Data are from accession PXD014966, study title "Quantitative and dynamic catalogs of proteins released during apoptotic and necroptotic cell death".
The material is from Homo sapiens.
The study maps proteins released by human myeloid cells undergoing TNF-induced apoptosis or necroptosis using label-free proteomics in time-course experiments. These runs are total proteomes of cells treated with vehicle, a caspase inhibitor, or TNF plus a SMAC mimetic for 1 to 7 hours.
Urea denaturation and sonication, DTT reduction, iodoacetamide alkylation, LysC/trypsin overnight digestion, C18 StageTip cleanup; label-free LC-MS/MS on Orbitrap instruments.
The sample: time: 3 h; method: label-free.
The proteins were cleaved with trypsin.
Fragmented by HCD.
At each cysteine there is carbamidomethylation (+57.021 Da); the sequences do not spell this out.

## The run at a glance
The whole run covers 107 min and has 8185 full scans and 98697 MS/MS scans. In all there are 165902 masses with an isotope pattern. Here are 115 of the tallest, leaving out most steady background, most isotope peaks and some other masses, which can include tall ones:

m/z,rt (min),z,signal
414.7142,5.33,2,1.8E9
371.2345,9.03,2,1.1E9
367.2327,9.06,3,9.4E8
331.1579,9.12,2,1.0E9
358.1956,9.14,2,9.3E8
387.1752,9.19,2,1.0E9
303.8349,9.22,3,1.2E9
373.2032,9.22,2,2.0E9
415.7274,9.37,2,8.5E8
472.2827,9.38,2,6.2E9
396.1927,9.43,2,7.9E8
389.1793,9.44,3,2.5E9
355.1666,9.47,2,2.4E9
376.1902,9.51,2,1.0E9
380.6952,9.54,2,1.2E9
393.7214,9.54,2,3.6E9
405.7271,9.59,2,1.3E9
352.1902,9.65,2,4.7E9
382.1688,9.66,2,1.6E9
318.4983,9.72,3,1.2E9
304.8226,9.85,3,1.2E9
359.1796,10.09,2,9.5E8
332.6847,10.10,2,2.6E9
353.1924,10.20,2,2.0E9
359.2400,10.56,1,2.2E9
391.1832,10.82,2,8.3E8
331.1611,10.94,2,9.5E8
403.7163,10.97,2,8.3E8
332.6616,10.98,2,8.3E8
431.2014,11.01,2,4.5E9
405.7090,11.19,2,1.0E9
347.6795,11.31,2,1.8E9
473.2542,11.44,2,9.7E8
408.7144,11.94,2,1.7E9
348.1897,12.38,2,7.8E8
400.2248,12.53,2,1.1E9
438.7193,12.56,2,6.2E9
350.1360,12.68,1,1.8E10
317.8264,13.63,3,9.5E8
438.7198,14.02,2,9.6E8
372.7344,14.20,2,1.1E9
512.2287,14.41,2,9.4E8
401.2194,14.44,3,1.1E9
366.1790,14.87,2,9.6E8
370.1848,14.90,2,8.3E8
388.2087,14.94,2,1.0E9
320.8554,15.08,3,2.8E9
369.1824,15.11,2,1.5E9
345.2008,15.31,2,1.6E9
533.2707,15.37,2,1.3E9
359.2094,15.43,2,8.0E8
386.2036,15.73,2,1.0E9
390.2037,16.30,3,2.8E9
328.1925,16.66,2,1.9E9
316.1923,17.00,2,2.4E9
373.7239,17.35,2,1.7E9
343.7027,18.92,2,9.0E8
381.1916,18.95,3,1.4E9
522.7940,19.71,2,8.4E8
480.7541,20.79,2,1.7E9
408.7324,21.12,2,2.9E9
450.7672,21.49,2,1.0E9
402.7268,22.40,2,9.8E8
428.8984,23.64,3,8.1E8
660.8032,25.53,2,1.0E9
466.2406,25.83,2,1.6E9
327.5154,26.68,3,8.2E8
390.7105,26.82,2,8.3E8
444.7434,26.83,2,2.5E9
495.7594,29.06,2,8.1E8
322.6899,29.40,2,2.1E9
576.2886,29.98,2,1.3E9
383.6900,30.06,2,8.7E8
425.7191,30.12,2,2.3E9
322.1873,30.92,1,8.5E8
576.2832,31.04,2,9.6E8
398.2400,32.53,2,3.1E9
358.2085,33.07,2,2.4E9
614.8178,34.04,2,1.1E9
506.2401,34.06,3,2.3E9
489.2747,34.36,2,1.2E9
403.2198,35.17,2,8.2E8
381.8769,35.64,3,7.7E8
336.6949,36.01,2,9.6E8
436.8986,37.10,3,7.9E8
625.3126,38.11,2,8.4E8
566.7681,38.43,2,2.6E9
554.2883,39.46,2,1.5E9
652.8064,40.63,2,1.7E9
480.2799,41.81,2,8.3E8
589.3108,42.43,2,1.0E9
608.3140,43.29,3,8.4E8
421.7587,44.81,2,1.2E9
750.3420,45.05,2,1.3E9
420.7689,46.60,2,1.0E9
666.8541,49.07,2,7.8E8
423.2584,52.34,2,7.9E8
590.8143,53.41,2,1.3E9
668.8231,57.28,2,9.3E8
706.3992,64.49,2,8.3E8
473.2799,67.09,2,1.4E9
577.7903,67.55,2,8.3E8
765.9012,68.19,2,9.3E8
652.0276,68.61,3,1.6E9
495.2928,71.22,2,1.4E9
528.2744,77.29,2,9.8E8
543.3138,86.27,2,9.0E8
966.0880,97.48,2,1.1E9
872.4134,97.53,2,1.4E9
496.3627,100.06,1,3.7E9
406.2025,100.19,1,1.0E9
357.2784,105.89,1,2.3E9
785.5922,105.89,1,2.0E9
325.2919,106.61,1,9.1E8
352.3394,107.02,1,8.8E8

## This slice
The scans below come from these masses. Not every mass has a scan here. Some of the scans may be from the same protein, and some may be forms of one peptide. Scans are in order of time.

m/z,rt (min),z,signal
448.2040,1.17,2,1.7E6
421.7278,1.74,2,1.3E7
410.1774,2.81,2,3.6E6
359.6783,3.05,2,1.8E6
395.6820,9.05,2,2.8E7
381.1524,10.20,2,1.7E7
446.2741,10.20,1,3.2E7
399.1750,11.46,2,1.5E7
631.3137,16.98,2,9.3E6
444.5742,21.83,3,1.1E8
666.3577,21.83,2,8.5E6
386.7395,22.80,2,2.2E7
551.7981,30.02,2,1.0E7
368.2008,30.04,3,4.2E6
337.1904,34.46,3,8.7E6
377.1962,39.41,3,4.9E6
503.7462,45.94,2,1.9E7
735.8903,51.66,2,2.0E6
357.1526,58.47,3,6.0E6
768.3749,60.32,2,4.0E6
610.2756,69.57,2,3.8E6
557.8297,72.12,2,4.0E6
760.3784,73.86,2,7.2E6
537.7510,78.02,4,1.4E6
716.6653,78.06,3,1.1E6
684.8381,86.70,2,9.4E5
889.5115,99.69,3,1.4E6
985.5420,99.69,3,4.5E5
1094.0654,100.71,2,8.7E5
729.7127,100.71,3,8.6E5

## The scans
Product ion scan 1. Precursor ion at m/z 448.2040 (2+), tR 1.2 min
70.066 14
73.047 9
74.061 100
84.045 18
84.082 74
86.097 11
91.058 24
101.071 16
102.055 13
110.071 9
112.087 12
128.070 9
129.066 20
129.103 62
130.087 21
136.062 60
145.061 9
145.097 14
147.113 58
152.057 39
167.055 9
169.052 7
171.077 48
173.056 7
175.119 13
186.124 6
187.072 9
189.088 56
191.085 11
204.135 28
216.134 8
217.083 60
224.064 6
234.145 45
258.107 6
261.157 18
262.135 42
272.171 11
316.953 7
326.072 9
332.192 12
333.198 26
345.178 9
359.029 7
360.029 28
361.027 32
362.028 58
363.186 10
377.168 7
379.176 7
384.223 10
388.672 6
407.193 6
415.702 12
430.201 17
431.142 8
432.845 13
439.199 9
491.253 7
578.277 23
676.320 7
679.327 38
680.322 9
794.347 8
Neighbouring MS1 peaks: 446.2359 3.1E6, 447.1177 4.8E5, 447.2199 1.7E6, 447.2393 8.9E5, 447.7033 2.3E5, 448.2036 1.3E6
Suggested sequence: TDTSQESK
ID confidence: 99%
Annotated peaks: a1 at 74.061 | immonium E-H2O at 84.045 | immonium K-NH3 at 84.082 | immonium Q at 101.071 | immonium E at 102.055 | y1-H2O at 129.103 | y1-NH3 at 130.087 | y1 at 147.113 | a2 at 189.088 | y2-H2O at 216.134 | b2 at 217.083 | y2 at 234.145 | y3-H2O at 345.178 | y3 at 363.186 | y7-H2O++ at 388.672 | precursor-H2O++ at 439.199 | y4 at 491.253 | y5 at 578.277 | y6 at 679.327 | y7 at 794.347

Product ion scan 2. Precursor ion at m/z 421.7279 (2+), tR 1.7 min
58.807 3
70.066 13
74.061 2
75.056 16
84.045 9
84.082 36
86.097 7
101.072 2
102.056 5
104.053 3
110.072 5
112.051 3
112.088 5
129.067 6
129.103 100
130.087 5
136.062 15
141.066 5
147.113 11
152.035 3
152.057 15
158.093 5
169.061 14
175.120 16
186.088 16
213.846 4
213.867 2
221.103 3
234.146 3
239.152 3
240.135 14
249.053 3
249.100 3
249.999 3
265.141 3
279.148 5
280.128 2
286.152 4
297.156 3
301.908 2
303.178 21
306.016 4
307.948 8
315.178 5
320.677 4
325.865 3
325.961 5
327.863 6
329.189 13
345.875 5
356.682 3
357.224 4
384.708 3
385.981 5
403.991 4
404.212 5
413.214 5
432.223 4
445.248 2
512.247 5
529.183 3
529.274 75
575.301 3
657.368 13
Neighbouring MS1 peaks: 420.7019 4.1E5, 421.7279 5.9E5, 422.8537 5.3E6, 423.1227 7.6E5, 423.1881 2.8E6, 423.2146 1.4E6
Suggested sequence: GQKPEQR
ID confidence: 85%
Annotated peaks: immonium P at 70.066 | immonium E-H2O at 84.045 | immonium K-NH3 at 84.082 | immonium Q at 101.072 | immonium E at 102.056 | immonium R-NH3 at 112.088 | a2 at 158.093 | b2-NH3 at 169.061 | y1 at 175.120 | b2 at 186.088 | y4++ at 265.141 | y2-NH3 at 286.152 | b3-NH3 at 297.156 | y2 at 303.178 | y5-NH3++ at 320.677 | y5++ at 329.189 | y6-NH3++ at 384.708 | precursor-NH3++ at 413.214 | y3 at 432.223 | y4-NH3 at 512.247 | y4 at 529.274 | y5 at 657.368

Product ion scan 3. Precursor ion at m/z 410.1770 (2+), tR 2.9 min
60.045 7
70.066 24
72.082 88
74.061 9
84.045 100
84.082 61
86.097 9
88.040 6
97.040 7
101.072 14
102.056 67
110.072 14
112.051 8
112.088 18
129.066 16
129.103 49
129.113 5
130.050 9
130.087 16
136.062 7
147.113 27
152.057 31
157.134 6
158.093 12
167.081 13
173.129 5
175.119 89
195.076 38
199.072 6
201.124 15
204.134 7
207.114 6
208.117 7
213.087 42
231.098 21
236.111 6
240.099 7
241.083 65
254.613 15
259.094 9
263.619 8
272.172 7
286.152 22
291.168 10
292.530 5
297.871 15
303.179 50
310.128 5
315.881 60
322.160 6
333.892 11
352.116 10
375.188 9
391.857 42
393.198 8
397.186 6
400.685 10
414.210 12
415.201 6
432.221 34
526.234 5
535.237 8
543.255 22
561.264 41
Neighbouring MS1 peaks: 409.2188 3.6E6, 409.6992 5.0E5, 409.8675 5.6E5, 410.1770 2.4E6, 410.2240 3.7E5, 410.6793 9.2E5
Suggested sequence: EEEEGAR
ID confidence: 95%
Annotated peaks: immonium E-H2O at 84.045 | a1 at 102.056 | immonium R-NH3 at 112.088 | immonium R at 129.113 | y1-NH3 at 158.093 | y1 at 175.119 | a2 at 231.098 | b2-H2O at 241.083 | b2 at 259.094 | y3-NH3 at 286.152 | y3 at 303.179 | y4-H2O at 414.210 | y4 at 432.221 | y5-H2O at 543.255 | y5 at 561.264

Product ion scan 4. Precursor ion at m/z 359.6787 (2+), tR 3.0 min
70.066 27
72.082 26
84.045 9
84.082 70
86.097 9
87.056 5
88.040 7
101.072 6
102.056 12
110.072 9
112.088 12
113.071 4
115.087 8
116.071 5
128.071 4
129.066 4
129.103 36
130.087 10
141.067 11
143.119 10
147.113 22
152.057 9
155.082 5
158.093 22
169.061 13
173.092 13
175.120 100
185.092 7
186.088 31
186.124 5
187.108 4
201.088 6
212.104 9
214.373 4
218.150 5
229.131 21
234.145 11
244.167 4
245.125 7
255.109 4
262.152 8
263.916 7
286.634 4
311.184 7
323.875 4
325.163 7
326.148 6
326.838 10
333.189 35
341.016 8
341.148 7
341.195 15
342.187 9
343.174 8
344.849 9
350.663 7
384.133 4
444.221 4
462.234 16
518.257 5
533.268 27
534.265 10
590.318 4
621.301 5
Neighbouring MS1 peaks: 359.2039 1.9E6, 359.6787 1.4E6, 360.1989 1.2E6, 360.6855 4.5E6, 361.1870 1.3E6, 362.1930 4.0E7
Suggested sequence: ANAEASR
ID confidence: 99%
Annotated peaks: immonium E-H2O at 84.045 | immonium N at 87.056 | immonium E at 102.056 | immonium R-NH3 at 112.088 | a2 at 158.093 | b2-NH3 at 169.061 | y1 at 175.120 | b2 at 186.088 | a3 at 229.131 | y2-NH3 at 245.125 | y2 at 262.152 | y3 at 333.189 | y4-H2O at 444.221 | y4 at 462.234 | y5 at 533.268

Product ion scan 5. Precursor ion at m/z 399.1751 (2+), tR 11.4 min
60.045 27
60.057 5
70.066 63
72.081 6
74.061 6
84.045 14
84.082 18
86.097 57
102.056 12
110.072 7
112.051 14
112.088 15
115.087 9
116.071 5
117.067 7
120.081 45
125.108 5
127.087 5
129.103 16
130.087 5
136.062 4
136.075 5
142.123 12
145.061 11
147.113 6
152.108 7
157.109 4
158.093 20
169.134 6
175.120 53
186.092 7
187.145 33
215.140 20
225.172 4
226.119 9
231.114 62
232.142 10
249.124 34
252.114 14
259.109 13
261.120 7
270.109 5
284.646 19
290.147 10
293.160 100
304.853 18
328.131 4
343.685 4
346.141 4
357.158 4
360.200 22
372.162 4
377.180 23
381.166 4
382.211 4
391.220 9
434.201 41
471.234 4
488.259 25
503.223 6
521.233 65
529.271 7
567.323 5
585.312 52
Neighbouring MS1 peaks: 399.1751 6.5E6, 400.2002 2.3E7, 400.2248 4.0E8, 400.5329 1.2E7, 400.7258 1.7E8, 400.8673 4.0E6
Suggested sequence: EFSGSDR
ID confidence: 98%
Annotated peaks: immonium S at 60.045 | immonium E-H2O at 84.045 | a1 at 102.056 | immonium R-NH3 at 112.088 | immonium F at 120.081 | y1-H2O at 157.109 | y1-NH3 at 158.093 | y1 at 175.120 | a2 at 249.124 | y5-H2O++ at 252.114 | b2-H2O at 259.109 | y5++ at 261.120 | y2 at 290.147 | b3-H2O at 346.141 | y3 at 377.180 | y4 at 434.201 | y5-H2O at 503.223 | y5 at 521.233

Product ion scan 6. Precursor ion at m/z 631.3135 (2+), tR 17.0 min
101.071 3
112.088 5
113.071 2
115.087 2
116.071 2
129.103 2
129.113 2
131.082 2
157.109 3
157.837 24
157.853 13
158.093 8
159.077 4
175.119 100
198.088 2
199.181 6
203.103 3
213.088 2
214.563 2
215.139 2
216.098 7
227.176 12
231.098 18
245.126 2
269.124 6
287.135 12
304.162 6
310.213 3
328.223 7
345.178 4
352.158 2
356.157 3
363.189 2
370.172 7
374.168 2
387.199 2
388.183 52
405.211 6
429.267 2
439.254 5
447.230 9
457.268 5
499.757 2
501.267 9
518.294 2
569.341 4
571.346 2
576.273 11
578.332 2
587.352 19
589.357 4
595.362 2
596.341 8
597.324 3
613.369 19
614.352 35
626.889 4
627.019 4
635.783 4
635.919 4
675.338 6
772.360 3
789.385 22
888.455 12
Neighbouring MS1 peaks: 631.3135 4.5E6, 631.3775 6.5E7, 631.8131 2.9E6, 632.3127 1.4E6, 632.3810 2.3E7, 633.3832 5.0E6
Suggested sequence: ASSQVNVEGQSR
ID confidence: 80%
Could also be: ASQSVNVEGQSR (confidence 20%)
Two adjacent residues could be the other way round.
Annotated peaks, taking the likeliest candidate: immonium Q at 101.071 | immonium R-NH3 at 112.088 | immonium R at 129.113 | a2 at 131.082 | y1-H2O at 157.109 | y1-NH3 at 158.093 | b2 at 159.077 | y1 at 175.119 | y2-NH3 at 245.126 | b4-H2O at 356.157 | b4 at 374.168 | y4 at 447.230 | y9-H2O++ at 499.757 | y5 at 576.273 | y6 at 675.338 | y7-NH3 at 772.360 | y7 at 789.385 | y8 at 888.455

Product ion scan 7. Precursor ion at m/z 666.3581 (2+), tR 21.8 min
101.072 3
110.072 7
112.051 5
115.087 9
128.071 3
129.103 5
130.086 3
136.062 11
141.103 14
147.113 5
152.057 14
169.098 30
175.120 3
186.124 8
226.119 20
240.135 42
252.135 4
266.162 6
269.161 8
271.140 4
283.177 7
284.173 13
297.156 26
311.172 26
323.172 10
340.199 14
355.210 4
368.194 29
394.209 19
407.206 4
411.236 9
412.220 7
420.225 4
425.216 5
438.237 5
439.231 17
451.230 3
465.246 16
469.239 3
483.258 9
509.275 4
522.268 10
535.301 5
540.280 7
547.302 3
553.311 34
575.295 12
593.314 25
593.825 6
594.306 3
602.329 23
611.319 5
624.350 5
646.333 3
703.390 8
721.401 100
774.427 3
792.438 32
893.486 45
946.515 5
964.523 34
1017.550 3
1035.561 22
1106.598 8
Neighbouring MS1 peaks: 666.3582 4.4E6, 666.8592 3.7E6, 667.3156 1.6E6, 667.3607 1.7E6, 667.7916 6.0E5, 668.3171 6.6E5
Suggested sequence: GAPAAATAPAPTAHK
ID confidence: 99%
Annotated peaks: a2 at 101.072 | immonium H at 110.072 | y1-H2O at 129.103 | y1-NH3 at 130.086 | AP-CO internal at 141.103 | y1 at 147.113 | AP internal at 169.098 | b3 at 226.119 | APA internal at 240.135 | y2-H2O at 266.162 | a4 at 269.161 | y2 at 284.173 | b4 at 297.156 | APAA internal at 311.172 | a5 at 340.199 | y3 at 355.210 | b5 at 368.194 | PTAH internal at 407.206 | a6 at 411.236 | PAAAT internal at 412.220 | y9-H2O++ at 438.237 | b6 at 439.231 | PAAATA internal at 483.258 | y11-H2O++ at 509.275 | b7-H2O at 522.268 | y5-H2O at 535.301 | b7 at 540.280 | y5 at 553.311 | PAPTAH internal at 575.295 | y13++ at 602.329 | b8 at 611.319 | y6 at 624.350 | y7-H2O at 703.390 | y7 at 721.401 | y8-H2O at 774.427 | y8 at 792.438 | y9 at 893.486 | y10-H2O at 946.515 | y10 at 964.523 | y11-H2O at 1017.550 | y11 at 1035.561 | y12 at 1106.598

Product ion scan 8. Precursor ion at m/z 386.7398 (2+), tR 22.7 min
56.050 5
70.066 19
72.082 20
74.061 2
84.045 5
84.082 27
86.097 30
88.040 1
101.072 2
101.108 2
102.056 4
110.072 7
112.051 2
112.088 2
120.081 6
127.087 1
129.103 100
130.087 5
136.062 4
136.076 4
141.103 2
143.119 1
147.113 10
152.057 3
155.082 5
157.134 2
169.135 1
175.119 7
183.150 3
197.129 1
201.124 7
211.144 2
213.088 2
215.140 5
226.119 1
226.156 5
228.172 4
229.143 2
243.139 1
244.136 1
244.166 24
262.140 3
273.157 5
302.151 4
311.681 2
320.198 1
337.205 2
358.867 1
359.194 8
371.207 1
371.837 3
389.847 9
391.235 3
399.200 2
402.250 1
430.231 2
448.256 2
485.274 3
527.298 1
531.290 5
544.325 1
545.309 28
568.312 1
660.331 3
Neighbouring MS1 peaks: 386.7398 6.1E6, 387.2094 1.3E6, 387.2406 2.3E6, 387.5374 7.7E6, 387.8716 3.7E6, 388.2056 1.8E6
Suggested sequence: VKPGFPK
ID confidence: 99%
Annotated peaks: immonium P at 70.066 | immonium V at 72.082 | immonium K-NH3 at 84.082 | immonium K at 101.108 | immonium F at 120.081 | y1-H2O at 129.103 | y1-NH3 at 130.087 | y1 at 147.113 | b2-NH3 at 211.144 | y2-H2O at 226.156 | b2 at 228.172 | y2 at 244.166 | y5++ at 273.157 | PGF internal at 302.151 | y6++ at 337.205 | y3 at 391.235 | PGFP internal at 399.200 | y4 at 448.256 | y5 at 545.309

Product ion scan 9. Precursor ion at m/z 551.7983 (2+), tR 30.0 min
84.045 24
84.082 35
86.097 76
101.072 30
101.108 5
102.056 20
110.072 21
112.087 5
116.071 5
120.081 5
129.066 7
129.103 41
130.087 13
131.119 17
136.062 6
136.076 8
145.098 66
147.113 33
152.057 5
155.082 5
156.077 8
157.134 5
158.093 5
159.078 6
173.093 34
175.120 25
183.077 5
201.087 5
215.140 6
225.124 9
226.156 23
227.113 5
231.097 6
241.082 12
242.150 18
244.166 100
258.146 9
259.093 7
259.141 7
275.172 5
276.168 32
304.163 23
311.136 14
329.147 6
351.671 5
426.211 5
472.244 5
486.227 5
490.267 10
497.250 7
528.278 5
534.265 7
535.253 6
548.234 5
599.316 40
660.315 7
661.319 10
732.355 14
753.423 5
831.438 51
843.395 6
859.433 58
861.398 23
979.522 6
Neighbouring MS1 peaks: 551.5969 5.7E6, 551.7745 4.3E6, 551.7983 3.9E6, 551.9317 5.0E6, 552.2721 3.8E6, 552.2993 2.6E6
Suggested sequence: REELAPYPK
ID confidence: 99%
Annotated peaks: immonium E-H2O at 84.045 | immonium K-NH3 at 84.082 | immonium L/I at 86.097 | immonium K at 101.108 | immonium E at 102.056 | immonium R-NH3 at 112.087 | y1-H2O at 129.103 | y1-NH3 at 130.087 | immonium Y at 136.076 | y1 at 147.113 | y2-H2O at 226.156 | y2 at 244.166 | b4 at 528.278 | b5 at 599.316 | a7 at 831.438 | b7 at 859.433
Looks chimeric with: LQEALEDER (2+), giving y1 at 175.120 | b2 at 242.150 | y2 at 304.163 | y4 at 548.234 | y5 at 661.319 | y6 at 732.355 | y7 at 861.398

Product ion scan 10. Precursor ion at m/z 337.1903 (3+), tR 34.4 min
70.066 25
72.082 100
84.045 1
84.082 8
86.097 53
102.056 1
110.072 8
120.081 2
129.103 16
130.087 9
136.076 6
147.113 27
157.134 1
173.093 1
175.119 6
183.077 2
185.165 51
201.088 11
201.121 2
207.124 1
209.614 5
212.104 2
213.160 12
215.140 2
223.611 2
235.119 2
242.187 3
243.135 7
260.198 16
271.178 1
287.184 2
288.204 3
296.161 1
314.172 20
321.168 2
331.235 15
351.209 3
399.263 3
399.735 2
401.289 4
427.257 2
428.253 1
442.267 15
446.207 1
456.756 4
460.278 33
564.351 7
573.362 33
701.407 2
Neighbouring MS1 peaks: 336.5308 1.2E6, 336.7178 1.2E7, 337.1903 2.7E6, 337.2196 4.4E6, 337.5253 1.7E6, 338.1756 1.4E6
Suggested sequence: PGGPHYILR
ID confidence: 99%
Annotated peaks: immonium P at 70.066 | immonium L/I at 86.097 | immonium H at 110.072 | immonium Y at 136.076 | y1 at 175.119 | b3 at 212.104 | b5++ at 223.611 | y2-NH3 at 271.178 | y2 at 288.204 | y5++ at 351.209 | y6++ at 399.735 | y3 at 401.289 | y8++ at 456.756 | y4 at 564.351 | y5 at 701.407

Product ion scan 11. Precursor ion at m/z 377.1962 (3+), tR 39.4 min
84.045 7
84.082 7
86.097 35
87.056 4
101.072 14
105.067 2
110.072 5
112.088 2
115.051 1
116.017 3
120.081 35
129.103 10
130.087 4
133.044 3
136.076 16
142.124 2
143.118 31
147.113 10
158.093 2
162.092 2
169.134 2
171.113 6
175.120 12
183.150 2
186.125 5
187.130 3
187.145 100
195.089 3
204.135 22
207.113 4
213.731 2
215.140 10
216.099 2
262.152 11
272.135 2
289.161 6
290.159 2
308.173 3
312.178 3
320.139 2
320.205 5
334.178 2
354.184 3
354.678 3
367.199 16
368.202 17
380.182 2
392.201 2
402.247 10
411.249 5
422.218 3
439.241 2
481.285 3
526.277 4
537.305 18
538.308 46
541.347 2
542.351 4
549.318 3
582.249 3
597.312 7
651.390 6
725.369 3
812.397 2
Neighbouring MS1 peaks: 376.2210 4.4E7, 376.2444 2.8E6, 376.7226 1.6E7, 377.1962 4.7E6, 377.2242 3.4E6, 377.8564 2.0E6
Suggested sequence: GIFSQADVHR
ID confidence: 99%
Annotated peaks: immonium Q-NH3 at 84.045 | immonium L/I at 86.097 | immonium Q at 101.072 | immonium H at 110.072 | immonium R-NH3 at 112.088 | immonium F at 120.081 | a2 at 143.118 | y1-NH3 at 158.093 | b2 at 171.113 | y1 at 175.120 | y5-H2O++ at 290.159 | y2 at 312.178 | y6-H2O++ at 354.184 | y6-NH3++ at 354.678 | y3 at 411.249 | y4 at 526.277 | y5 at 597.312 | y6 at 725.369 | y7 at 812.397
Looks chimeric with: HGINCFINR (3+), giving b2 at 195.089 | y2 at 289.161 | b3 at 308.173 | y3 at 402.247 | b4 at 422.218 | y4 at 549.318 | b5 at 582.249

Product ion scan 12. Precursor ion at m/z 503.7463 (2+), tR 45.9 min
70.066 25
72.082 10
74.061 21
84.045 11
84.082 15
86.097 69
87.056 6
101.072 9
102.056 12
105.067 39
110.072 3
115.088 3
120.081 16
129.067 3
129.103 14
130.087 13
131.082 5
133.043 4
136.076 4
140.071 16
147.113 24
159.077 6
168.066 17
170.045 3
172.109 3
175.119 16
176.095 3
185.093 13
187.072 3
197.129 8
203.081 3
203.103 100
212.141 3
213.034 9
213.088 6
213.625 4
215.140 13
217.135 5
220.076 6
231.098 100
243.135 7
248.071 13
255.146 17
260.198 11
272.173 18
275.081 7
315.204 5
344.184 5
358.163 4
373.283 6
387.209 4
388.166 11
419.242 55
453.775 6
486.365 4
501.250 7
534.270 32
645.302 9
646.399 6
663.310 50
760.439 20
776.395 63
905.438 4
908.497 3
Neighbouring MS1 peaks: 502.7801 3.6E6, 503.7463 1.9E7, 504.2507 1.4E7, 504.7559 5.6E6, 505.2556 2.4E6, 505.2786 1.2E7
Suggested sequence: TEIEDFPR
ID confidence: 99%
Annotated peaks: immonium P at 70.066 | a1 at 74.061 | immonium E-H2O at 84.045 | immonium L/I at 86.097 | immonium E at 102.056 | immonium F at 120.081 | y1 at 175.119 | a2 at 203.103 | b2-H2O at 213.088 | EI-CO internal at 215.140 | b2 at 231.098 | EI internal at 243.135 | y2-NH3 at 255.146 | y2 at 272.173 | b3 at 344.184 | IED internal at 358.163 | y3 at 419.242 | y4 at 534.270 | y5-H2O at 645.302 | y5 at 663.310 | y6 at 776.395 | y7 at 905.438
Looks chimeric with: SCNCLLLK (2+), giving y1 at 147.113 | b2 at 248.071 | y2 at 260.198 | y3 at 373.283 | y4 at 486.365 | y5 at 646.399 | y6 at 760.439

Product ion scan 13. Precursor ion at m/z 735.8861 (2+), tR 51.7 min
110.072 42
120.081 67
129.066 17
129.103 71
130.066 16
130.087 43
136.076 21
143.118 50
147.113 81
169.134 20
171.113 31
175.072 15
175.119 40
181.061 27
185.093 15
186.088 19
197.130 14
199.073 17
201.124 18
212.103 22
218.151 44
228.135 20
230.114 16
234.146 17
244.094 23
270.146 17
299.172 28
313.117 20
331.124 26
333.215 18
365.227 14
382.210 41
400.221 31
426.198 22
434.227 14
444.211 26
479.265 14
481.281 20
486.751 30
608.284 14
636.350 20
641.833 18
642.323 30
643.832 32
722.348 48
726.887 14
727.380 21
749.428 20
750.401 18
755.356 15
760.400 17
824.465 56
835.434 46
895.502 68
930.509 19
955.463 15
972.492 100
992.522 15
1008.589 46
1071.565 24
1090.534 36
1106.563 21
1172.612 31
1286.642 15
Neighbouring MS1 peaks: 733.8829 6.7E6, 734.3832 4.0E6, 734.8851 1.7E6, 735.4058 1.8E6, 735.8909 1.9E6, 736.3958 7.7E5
Suggested sequence: GLQTVHINENFAK
ID confidence: 99%
Annotated peaks: immonium H at 110.072 | immonium F at 120.081 | y1-H2O at 129.103 | y1-NH3 at 130.087 | a2 at 143.118 | y1 at 147.113 | b2 at 171.113 | y2-NH3 at 201.124 | QT-H2O internal at 212.103 | y2 at 218.151 | IN internal at 228.135 | QT internal at 230.114 | NE internal at 244.094 | b3 at 299.172 | b4-H2O at 382.210 | b4 at 400.221 | y4 at 479.265 | b5-H2O at 481.281 | y8++ at 486.751 | b6 at 636.350 | y11-H2O++ at 641.833 | y11-NH3++ at 642.323 | y6 at 722.348 | precursor-H2O++ at 726.887 | precursor-NH3++ at 727.380 | b7 at 749.428 | y7 at 835.434 | y8-NH3 at 955.463 | y8 at 972.492 | b9 at 992.522 | y9 at 1071.565 | b10 at 1106.563 | y10 at 1172.612

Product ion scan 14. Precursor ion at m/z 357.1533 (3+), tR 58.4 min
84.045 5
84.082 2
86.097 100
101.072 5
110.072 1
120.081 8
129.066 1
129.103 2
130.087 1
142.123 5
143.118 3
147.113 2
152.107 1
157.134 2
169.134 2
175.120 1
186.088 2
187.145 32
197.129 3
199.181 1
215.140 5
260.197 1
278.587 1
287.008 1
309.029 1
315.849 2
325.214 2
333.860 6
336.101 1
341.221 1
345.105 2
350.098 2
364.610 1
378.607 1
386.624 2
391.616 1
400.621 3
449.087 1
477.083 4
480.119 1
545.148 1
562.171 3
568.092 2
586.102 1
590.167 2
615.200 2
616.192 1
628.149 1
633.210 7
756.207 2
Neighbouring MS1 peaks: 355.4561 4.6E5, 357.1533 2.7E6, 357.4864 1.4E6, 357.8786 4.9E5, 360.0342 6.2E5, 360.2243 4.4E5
Suggested sequence: unassigned

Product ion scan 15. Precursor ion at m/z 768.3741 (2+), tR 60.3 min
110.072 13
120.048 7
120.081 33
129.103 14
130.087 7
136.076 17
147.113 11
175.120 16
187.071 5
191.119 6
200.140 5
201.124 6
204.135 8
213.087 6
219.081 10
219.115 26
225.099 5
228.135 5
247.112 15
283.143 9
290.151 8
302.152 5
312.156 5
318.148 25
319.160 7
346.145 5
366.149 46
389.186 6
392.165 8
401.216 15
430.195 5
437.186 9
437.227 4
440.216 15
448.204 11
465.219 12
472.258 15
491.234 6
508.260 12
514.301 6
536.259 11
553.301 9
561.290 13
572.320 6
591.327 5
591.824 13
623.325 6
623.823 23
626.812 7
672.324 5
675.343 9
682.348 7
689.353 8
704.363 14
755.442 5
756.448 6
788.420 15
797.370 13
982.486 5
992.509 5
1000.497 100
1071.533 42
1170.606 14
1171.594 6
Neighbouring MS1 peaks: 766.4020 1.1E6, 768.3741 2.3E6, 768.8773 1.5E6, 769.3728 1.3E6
Suggested sequence: FAM(+15.99)VAPDVQIEDGK
ID confidence: 99%
Annotated peaks: immonium F at 120.081 | y1-H2O at 129.103 | y1-NH3 at 130.087 | y1 at 147.113 | a2 at 191.119 | VQ-CO internal at 200.140 | y2 at 204.135 | PD internal at 213.087 | AM(+15.99) internal at 219.081 | b2 at 219.115 | VQ internal at 228.135 | M(+15.99)V internal at 247.112 | b3-CH4SO at 302.152 | PDV internal at 312.156 | AM(+15.99)V internal at 318.148 | y3 at 319.160 | b3 at 366.149 | AM(+15.99)VA internal at 389.186 | y4-H2O at 430.195 | PDVQ internal at 440.216 | y4 at 448.204 | b4 at 465.219 | b5-CH4SO at 472.258 | a5 at 508.260 | b5 at 536.259 | PDVQI internal at 553.301 | y5 at 561.290 | y6-NH3 at 672.324 | y6 at 689.353 | y7 at 788.420 | y9-H2O at 982.486 | y9 at 1000.497 | y10 at 1071.533 | y11 at 1170.606

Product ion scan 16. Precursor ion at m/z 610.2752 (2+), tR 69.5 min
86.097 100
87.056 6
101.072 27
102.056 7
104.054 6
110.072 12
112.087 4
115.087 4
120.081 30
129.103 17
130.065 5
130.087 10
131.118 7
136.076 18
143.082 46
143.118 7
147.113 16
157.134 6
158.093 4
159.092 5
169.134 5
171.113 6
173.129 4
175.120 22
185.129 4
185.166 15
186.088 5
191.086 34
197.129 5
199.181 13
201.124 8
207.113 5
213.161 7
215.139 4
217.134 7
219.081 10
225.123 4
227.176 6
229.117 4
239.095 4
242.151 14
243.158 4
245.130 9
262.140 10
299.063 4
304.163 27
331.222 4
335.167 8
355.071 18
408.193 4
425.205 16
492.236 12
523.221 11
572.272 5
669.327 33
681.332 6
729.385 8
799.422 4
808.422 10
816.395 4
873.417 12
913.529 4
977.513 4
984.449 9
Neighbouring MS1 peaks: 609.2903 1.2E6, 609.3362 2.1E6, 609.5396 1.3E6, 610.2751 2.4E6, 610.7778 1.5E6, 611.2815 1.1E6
Suggested sequence: SMQGFPFYDK
ID confidence: 99%
Annotated peaks: immonium Q at 101.072 | immonium M at 104.054 | immonium F at 120.081 | y1-H2O at 129.103 | y1-NH3 at 130.087 | immonium Y at 136.076 | y1 at 147.113 | a2 at 191.086 | b2 at 219.081 | y2 at 262.140 | y5++ at 335.167 | PFY internal at 408.193 | y3 at 425.205 | y8-H2O++ at 492.236 | PFYD internal at 523.221 | y4 at 572.272 | y5 at 669.327 | y6 at 816.395 | y7 at 873.417 | y8-NH3 at 984.449

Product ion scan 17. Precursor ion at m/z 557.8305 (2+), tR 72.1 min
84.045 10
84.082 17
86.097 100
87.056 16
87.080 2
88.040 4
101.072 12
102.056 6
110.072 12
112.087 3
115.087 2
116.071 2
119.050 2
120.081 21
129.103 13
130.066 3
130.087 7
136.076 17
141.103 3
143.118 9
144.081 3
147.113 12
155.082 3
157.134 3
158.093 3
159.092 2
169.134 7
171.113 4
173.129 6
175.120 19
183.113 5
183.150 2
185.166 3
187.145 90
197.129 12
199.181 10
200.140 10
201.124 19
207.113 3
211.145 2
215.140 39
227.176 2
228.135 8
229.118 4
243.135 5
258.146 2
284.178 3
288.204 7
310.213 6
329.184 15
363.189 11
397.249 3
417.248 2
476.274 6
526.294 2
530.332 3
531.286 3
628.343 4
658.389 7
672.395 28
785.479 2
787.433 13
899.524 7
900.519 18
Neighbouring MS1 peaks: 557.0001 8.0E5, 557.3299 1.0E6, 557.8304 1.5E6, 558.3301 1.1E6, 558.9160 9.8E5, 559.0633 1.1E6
Suggested sequence: TLIEQIELR
ID confidence: 90%
Annotated peaks: immonium E-H2O at 84.045 | immonium L/I at 86.097 | immonium Q at 101.072 | immonium E at 102.056 | immonium R-NH3 at 112.087 | y1-NH3 at 158.093 | y1 at 175.120 | a2 at 187.145 | b2-H2O at 197.129 | LI-CO internal at 199.181 | b2 at 215.140 | LI internal at 227.176 | IE internal at 243.135 | y2 at 288.204 | b3-H2O at 310.213 | y3 at 417.248 | y4 at 530.332 | y5 at 658.389 | y6 at 787.433 | y7 at 900.519

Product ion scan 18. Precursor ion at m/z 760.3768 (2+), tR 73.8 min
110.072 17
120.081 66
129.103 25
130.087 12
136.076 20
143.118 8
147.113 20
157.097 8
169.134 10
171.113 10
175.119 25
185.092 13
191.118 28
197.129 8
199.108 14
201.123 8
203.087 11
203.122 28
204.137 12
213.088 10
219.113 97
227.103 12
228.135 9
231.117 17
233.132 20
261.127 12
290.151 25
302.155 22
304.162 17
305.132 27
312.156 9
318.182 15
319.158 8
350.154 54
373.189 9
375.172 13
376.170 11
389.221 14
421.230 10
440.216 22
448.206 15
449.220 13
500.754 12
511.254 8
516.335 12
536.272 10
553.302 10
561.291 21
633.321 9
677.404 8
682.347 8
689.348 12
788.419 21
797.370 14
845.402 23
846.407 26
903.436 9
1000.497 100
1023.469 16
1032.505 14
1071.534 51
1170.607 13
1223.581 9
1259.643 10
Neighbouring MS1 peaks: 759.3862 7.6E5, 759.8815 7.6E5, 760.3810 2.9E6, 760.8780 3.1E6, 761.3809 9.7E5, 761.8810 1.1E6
Against scan 15, the neutral mass is about 15.99 Da lighter. Shared peaks include scan 15's y3, y4, y5, y6, y7, y9, y10 and y11. Moved by the same mass: that scan's b3 to 350.154, b4 to 449.220.
Suggested sequence: FAMVAPDVQIEDGK
ID confidence: 99%
Annotated peaks: immonium F at 120.081 | y1-H2O at 129.103 | y1-NH3 at 130.087 | VA-CO internal at 143.118 | y1 at 147.113 | VA internal at 171.113 | PD-CO internal at 185.092 | a2 at 191.118 | AM internal at 203.087 | MV-CO internal at 203.122 | y2 at 204.137 | PD internal at 213.088 | b2 at 219.113 | VQ internal at 228.135 | MV internal at 231.117 | AMV internal at 302.155 | PDV internal at 312.156 | y3 at 319.158 | b3 at 350.154 | AMVA internal at 373.189 | a4 at 421.230 | PDVQ internal at 440.216 | y4 at 448.206 | b4 at 449.220 | y9++ at 500.754 | y10++ at 536.272 | PDVQI internal at 553.302 | y5 at 561.291 | PDVQIE internal at 682.347 | y6 at 689.348 | y7 at 788.419 | y8 at 903.436 | y9 at 1000.497 | y10 at 1071.534 | y11 at 1170.607

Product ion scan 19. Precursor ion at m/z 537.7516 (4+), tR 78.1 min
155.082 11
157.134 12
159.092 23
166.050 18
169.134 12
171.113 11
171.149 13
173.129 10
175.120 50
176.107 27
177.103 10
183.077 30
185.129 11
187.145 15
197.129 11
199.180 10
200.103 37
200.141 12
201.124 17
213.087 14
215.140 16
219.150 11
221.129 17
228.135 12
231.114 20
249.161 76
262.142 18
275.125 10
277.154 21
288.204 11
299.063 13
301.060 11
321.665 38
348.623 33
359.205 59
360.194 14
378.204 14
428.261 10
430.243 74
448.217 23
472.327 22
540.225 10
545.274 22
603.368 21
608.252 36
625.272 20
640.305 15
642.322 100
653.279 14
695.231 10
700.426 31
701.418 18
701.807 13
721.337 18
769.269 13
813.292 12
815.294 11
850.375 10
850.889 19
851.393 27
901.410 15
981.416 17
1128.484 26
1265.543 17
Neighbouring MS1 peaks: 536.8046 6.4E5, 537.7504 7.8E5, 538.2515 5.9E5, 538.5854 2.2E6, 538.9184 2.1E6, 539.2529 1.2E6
Suggested sequence: AQFTAQVHHFMELCWDK
ID confidence: 99%
Annotated peaks: immonium W at 159.092 | b2-NH3 at 183.077 | b2 at 200.103 | y2 at 262.142 | b4 at 448.217 | y4 at 608.252 | y10++ at 701.807 | y5 at 721.337 | y6 at 850.375 | b14++ at 850.889 | b14++ 13C at 851.393 | y14++ at 901.410 | y7 at 981.416 | y8 at 1128.484 | y9 at 1265.543

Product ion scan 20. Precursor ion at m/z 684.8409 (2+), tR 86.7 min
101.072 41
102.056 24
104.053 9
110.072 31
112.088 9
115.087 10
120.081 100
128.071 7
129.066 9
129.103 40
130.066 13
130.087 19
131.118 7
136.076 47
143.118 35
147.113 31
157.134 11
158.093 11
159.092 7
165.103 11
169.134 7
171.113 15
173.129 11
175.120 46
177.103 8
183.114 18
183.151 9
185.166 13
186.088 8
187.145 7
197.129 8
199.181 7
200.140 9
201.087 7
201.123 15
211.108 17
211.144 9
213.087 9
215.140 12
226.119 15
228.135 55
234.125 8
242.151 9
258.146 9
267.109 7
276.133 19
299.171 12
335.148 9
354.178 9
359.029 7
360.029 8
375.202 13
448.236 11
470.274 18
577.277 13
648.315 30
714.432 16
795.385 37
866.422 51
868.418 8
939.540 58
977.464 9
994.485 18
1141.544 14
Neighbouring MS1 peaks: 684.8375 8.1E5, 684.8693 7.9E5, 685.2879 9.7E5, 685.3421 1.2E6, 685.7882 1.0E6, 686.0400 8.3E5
Suggested sequence: LNFQAFAELCR
ID confidence: 99%
Annotated peaks: immonium Q at 101.072 | immonium E at 102.056 | immonium R-NH3 at 112.088 | immonium F at 120.081 | y1-NH3 at 158.093 | y1 at 175.120 | a2 at 200.140 | b2-NH3 at 211.108 | b2 at 228.135 | y2 at 335.148 | b3 at 375.202 | y3 at 448.236 | y4 at 577.277 | y5 at 648.315 | y6 at 795.385 | y7 at 866.422 | y8-NH3 at 977.464 | y8 at 994.485 | y9 at 1141.544

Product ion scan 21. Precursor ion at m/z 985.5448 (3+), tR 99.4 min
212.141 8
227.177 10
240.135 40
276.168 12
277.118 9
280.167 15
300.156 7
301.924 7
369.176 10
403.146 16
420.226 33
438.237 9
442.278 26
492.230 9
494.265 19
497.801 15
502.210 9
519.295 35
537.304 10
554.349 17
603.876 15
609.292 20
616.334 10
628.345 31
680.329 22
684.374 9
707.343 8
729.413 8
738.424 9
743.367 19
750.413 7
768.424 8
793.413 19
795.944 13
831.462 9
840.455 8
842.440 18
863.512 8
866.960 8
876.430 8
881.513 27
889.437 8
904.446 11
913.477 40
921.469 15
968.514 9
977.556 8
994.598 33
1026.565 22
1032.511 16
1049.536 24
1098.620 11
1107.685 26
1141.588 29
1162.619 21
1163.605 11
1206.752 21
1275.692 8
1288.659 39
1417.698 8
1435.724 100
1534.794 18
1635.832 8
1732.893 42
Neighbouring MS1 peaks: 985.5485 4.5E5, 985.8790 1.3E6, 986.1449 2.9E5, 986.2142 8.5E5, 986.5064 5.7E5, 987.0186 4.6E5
Suggested sequence: LPGLNTATILLVGTEDALLQQLADSM(+15.99)LK
ID confidence: 90%
Annotated peaks: DAL internal at 300.156 | GTED internal at 403.146 | y4 at 494.265 | y5 at 609.292 | y6-CH4SO at 616.334 | y6 at 680.329 | y7-CH4SO at 729.413 | b8-H2O at 750.413 | b8 at 768.424 | y7 at 793.413 | b9-H2O at 863.512 | b9 at 881.513 | y8-NH3 at 904.446 | y8 at 921.469 | b10-NH3 at 977.556 | b10 at 994.598 | y9-NH3 at 1032.511 | y9 at 1049.536 | y10-CH4SO at 1098.620 | b11 at 1107.685 | y10 at 1162.619 | b12 at 1206.752 | y11 at 1275.692

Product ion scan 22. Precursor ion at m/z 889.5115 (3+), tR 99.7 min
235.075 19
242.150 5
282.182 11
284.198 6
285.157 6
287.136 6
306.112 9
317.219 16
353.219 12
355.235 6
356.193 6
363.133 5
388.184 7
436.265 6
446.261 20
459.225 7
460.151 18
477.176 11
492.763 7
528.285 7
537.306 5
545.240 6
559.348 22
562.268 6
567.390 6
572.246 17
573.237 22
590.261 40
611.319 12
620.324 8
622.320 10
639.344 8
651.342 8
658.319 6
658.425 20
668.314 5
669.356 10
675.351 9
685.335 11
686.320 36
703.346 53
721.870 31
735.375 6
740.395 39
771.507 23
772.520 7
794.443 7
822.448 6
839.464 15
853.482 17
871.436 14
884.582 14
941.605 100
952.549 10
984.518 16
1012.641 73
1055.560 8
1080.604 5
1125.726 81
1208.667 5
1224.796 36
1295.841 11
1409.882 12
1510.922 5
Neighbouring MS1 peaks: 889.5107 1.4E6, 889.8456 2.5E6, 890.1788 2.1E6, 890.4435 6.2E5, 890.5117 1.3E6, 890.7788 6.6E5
Suggested sequence: SM(+15.99)AGNIIPAIATTNAVIAGLIVLEGLK
ID confidence: 99%
Annotated peaks: b2 at 235.075 | IAG internal at 242.150 | IPA internal at 282.182 | AVI internal at 284.198 | GNI internal at 285.157 | TNA internal at 287.136 | b3 at 306.112 | y3 at 317.219 | PAIA internal at 353.219 | AVIA internal at 355.235 | AGNI internal at 356.193 | b4 at 363.133 | ATTN internal at 388.184 | y4 at 446.261 | b5-NH3 at 460.151 | b5 at 477.176 | y5 at 559.348 | a6 at 562.268 | b6-H2O at 572.246 | b6-NH3 at 573.237 | b6 at 590.261 | b7-CH4SO at 639.344 | a7 at 675.351 | b7-H2O at 685.335 | b7-NH3 at 686.320 | b7 at 703.346 | b9 at 871.436 | y8 at 884.582 | y9 at 941.605 | b10 at 984.518 | y10 at 1012.641 | b11 at 1055.560 | y11 at 1125.726 | y12 at 1224.796 | y13 at 1295.841 | y14 at 1409.882 | y15 at 1510.922

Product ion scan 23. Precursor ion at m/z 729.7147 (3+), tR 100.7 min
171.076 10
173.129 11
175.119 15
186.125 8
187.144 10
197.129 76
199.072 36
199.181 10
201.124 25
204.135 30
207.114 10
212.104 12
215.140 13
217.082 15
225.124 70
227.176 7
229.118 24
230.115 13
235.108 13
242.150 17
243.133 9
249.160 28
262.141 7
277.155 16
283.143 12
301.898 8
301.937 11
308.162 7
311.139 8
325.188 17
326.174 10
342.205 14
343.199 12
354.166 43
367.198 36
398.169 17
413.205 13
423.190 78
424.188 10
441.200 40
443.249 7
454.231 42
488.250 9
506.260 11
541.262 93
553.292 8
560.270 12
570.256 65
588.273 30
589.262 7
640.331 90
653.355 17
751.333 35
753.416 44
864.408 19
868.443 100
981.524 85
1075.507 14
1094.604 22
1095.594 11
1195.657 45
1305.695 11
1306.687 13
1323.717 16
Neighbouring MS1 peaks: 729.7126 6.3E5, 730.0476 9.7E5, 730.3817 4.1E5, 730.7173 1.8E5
Suggested sequence: (-17.03)-QLESFYIQTLLDIVSSYGK
ID confidence: 99%
Annotated peaks: y2-H2O at 186.125 | TL-CO internal at 187.144 | a2 at 197.129 | ES-H2O internal at 199.072 | LL-CO internal at 199.181 | LD-CO internal at 201.124 | y2 at 204.135 | b2-H2O at 207.114 | QT-H2O internal at 212.104 | TL internal at 215.140 | ES internal at 217.082 | b2 at 225.124 | LL internal at 227.176 | LD internal at 229.118 | QT internal at 230.115 | SF internal at 235.108 | IQ internal at 242.150 | LE internal at 243.133 | YI-CO internal at 249.160 | YI internal at 277.155 | FY-CO internal at 283.143 | FY internal at 311.139 | IQT-H2O internal at 325.188 | a3 at 326.174 | LLD internal at 342.205 | IQT internal at 343.199 | b3 at 354.166 | y3 at 367.198 | SFY internal at 398.169 | a4 at 413.205 | b4-H2O at 423.190 | b4 at 441.200 | TLLD internal at 443.249 | y4 at 454.231 | YIQT internal at 506.260 | y5 at 541.262 | a5 at 560.270 | b5-H2O at 570.256 | b5 at 588.273 | y6 at 640.331 | y12-H2O++ at 653.355 | b6 at 751.333 | y7 at 753.416 | b7 at 864.408 | y8 at 868.443 | y9 at 981.524 | b9-H2O at 1075.507 | y10 at 1094.604 | y11 at 1195.657 | y12-NH3 at 1306.687 | y12 at 1323.717

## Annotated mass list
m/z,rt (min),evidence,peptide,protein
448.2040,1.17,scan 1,TDTSQESK,XPO5
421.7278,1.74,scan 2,GQKPEQR,H1-10
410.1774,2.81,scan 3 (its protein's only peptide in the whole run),EEEEGAR,CACNA1F (rests on one peptide)
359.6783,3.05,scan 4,ANAEASR,PQBP1
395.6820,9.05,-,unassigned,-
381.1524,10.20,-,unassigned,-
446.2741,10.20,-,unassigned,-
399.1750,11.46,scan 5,EFSGSDR,SNW1 (or a close relative)
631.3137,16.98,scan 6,ASSQVNVEGQSR (uncertain),"RGS10, if the peptide is right"
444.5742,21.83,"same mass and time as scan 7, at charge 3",GAPAAATAPAPTAHK,H1-10
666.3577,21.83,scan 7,GAPAAATAPAPTAHK,H1-10
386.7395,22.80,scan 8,VKPGFPK,CST7
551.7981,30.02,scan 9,REELAPYPK,PQBP1
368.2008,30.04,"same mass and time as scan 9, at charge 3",REELAPYPK,PQBP1
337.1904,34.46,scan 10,PGGPHYILR,ALDH4A1
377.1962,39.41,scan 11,GIFSQADVHR,REL
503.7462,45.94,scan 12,TEIEDFPR,HEXA
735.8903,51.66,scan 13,GLQTVHINENFAK,SNW1
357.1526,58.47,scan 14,unassigned,-
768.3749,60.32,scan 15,FAM(+15.99)VAPDVQIEDGK,UBA2
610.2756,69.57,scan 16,SMQGFPFYDK,SNRPA
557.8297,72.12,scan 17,TLIEQIELR,COG3
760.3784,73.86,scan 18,FAMVAPDVQIEDGK,UBA2
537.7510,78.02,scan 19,AQFTAQVHHFMELCWDK,TIMM8B
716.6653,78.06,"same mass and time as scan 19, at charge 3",AQFTAQVHHFMELCWDK,TIMM8B
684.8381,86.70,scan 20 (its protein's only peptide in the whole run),LNFQAFAELCR,ITPK1 (rests on one peptide)
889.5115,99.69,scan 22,SM(+15.99)AGNIIPAIATTNAVIAGLIVLEGLK,UBA2
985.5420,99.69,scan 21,LPGLNTATILLVGTEDALLQQLADSM(+15.99)LK,CENPM
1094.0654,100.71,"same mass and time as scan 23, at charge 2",(-17.03)-QLESFYIQTLLDIVSSYGK,HEXA
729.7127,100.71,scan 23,(-17.03)-QLESFYIQTLLDIVSSYGK,HEXA

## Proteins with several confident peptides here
- Scans 2 and 7: 2 peptides of Histone H1.10 (H1-10, Q92522). These scans cover residues 129-143 and 164-170 of its 213 residues.
- Scans 4 and 9: 2 peptides of Polyglutamine-binding protein 1 (PQBP1, O60828). These scans cover residues 181-189 and 254-260 of its 265 residues.
- Scans 5 and 13: 2 peptides of SNW domain-containing protein 1 (SNW1, Q13573). These scans cover residues 274-286 and 477-483 of its 536 residues. 1 of the peptides could also come from a close relative.
- Scans 12 and 23: 2 peptides of Beta-hexosaminidase subunit alpha (HEXA, P06865). These scans cover residues 159-166 and 350-368 of its 529 residues.
- Scans 15, 18 and 22: 2 peptides of SUMO-activating enzyme subunit 2 (UBA2, Q9UBT2). These scans cover residues 378-404 and 473-486 of its 640 residues.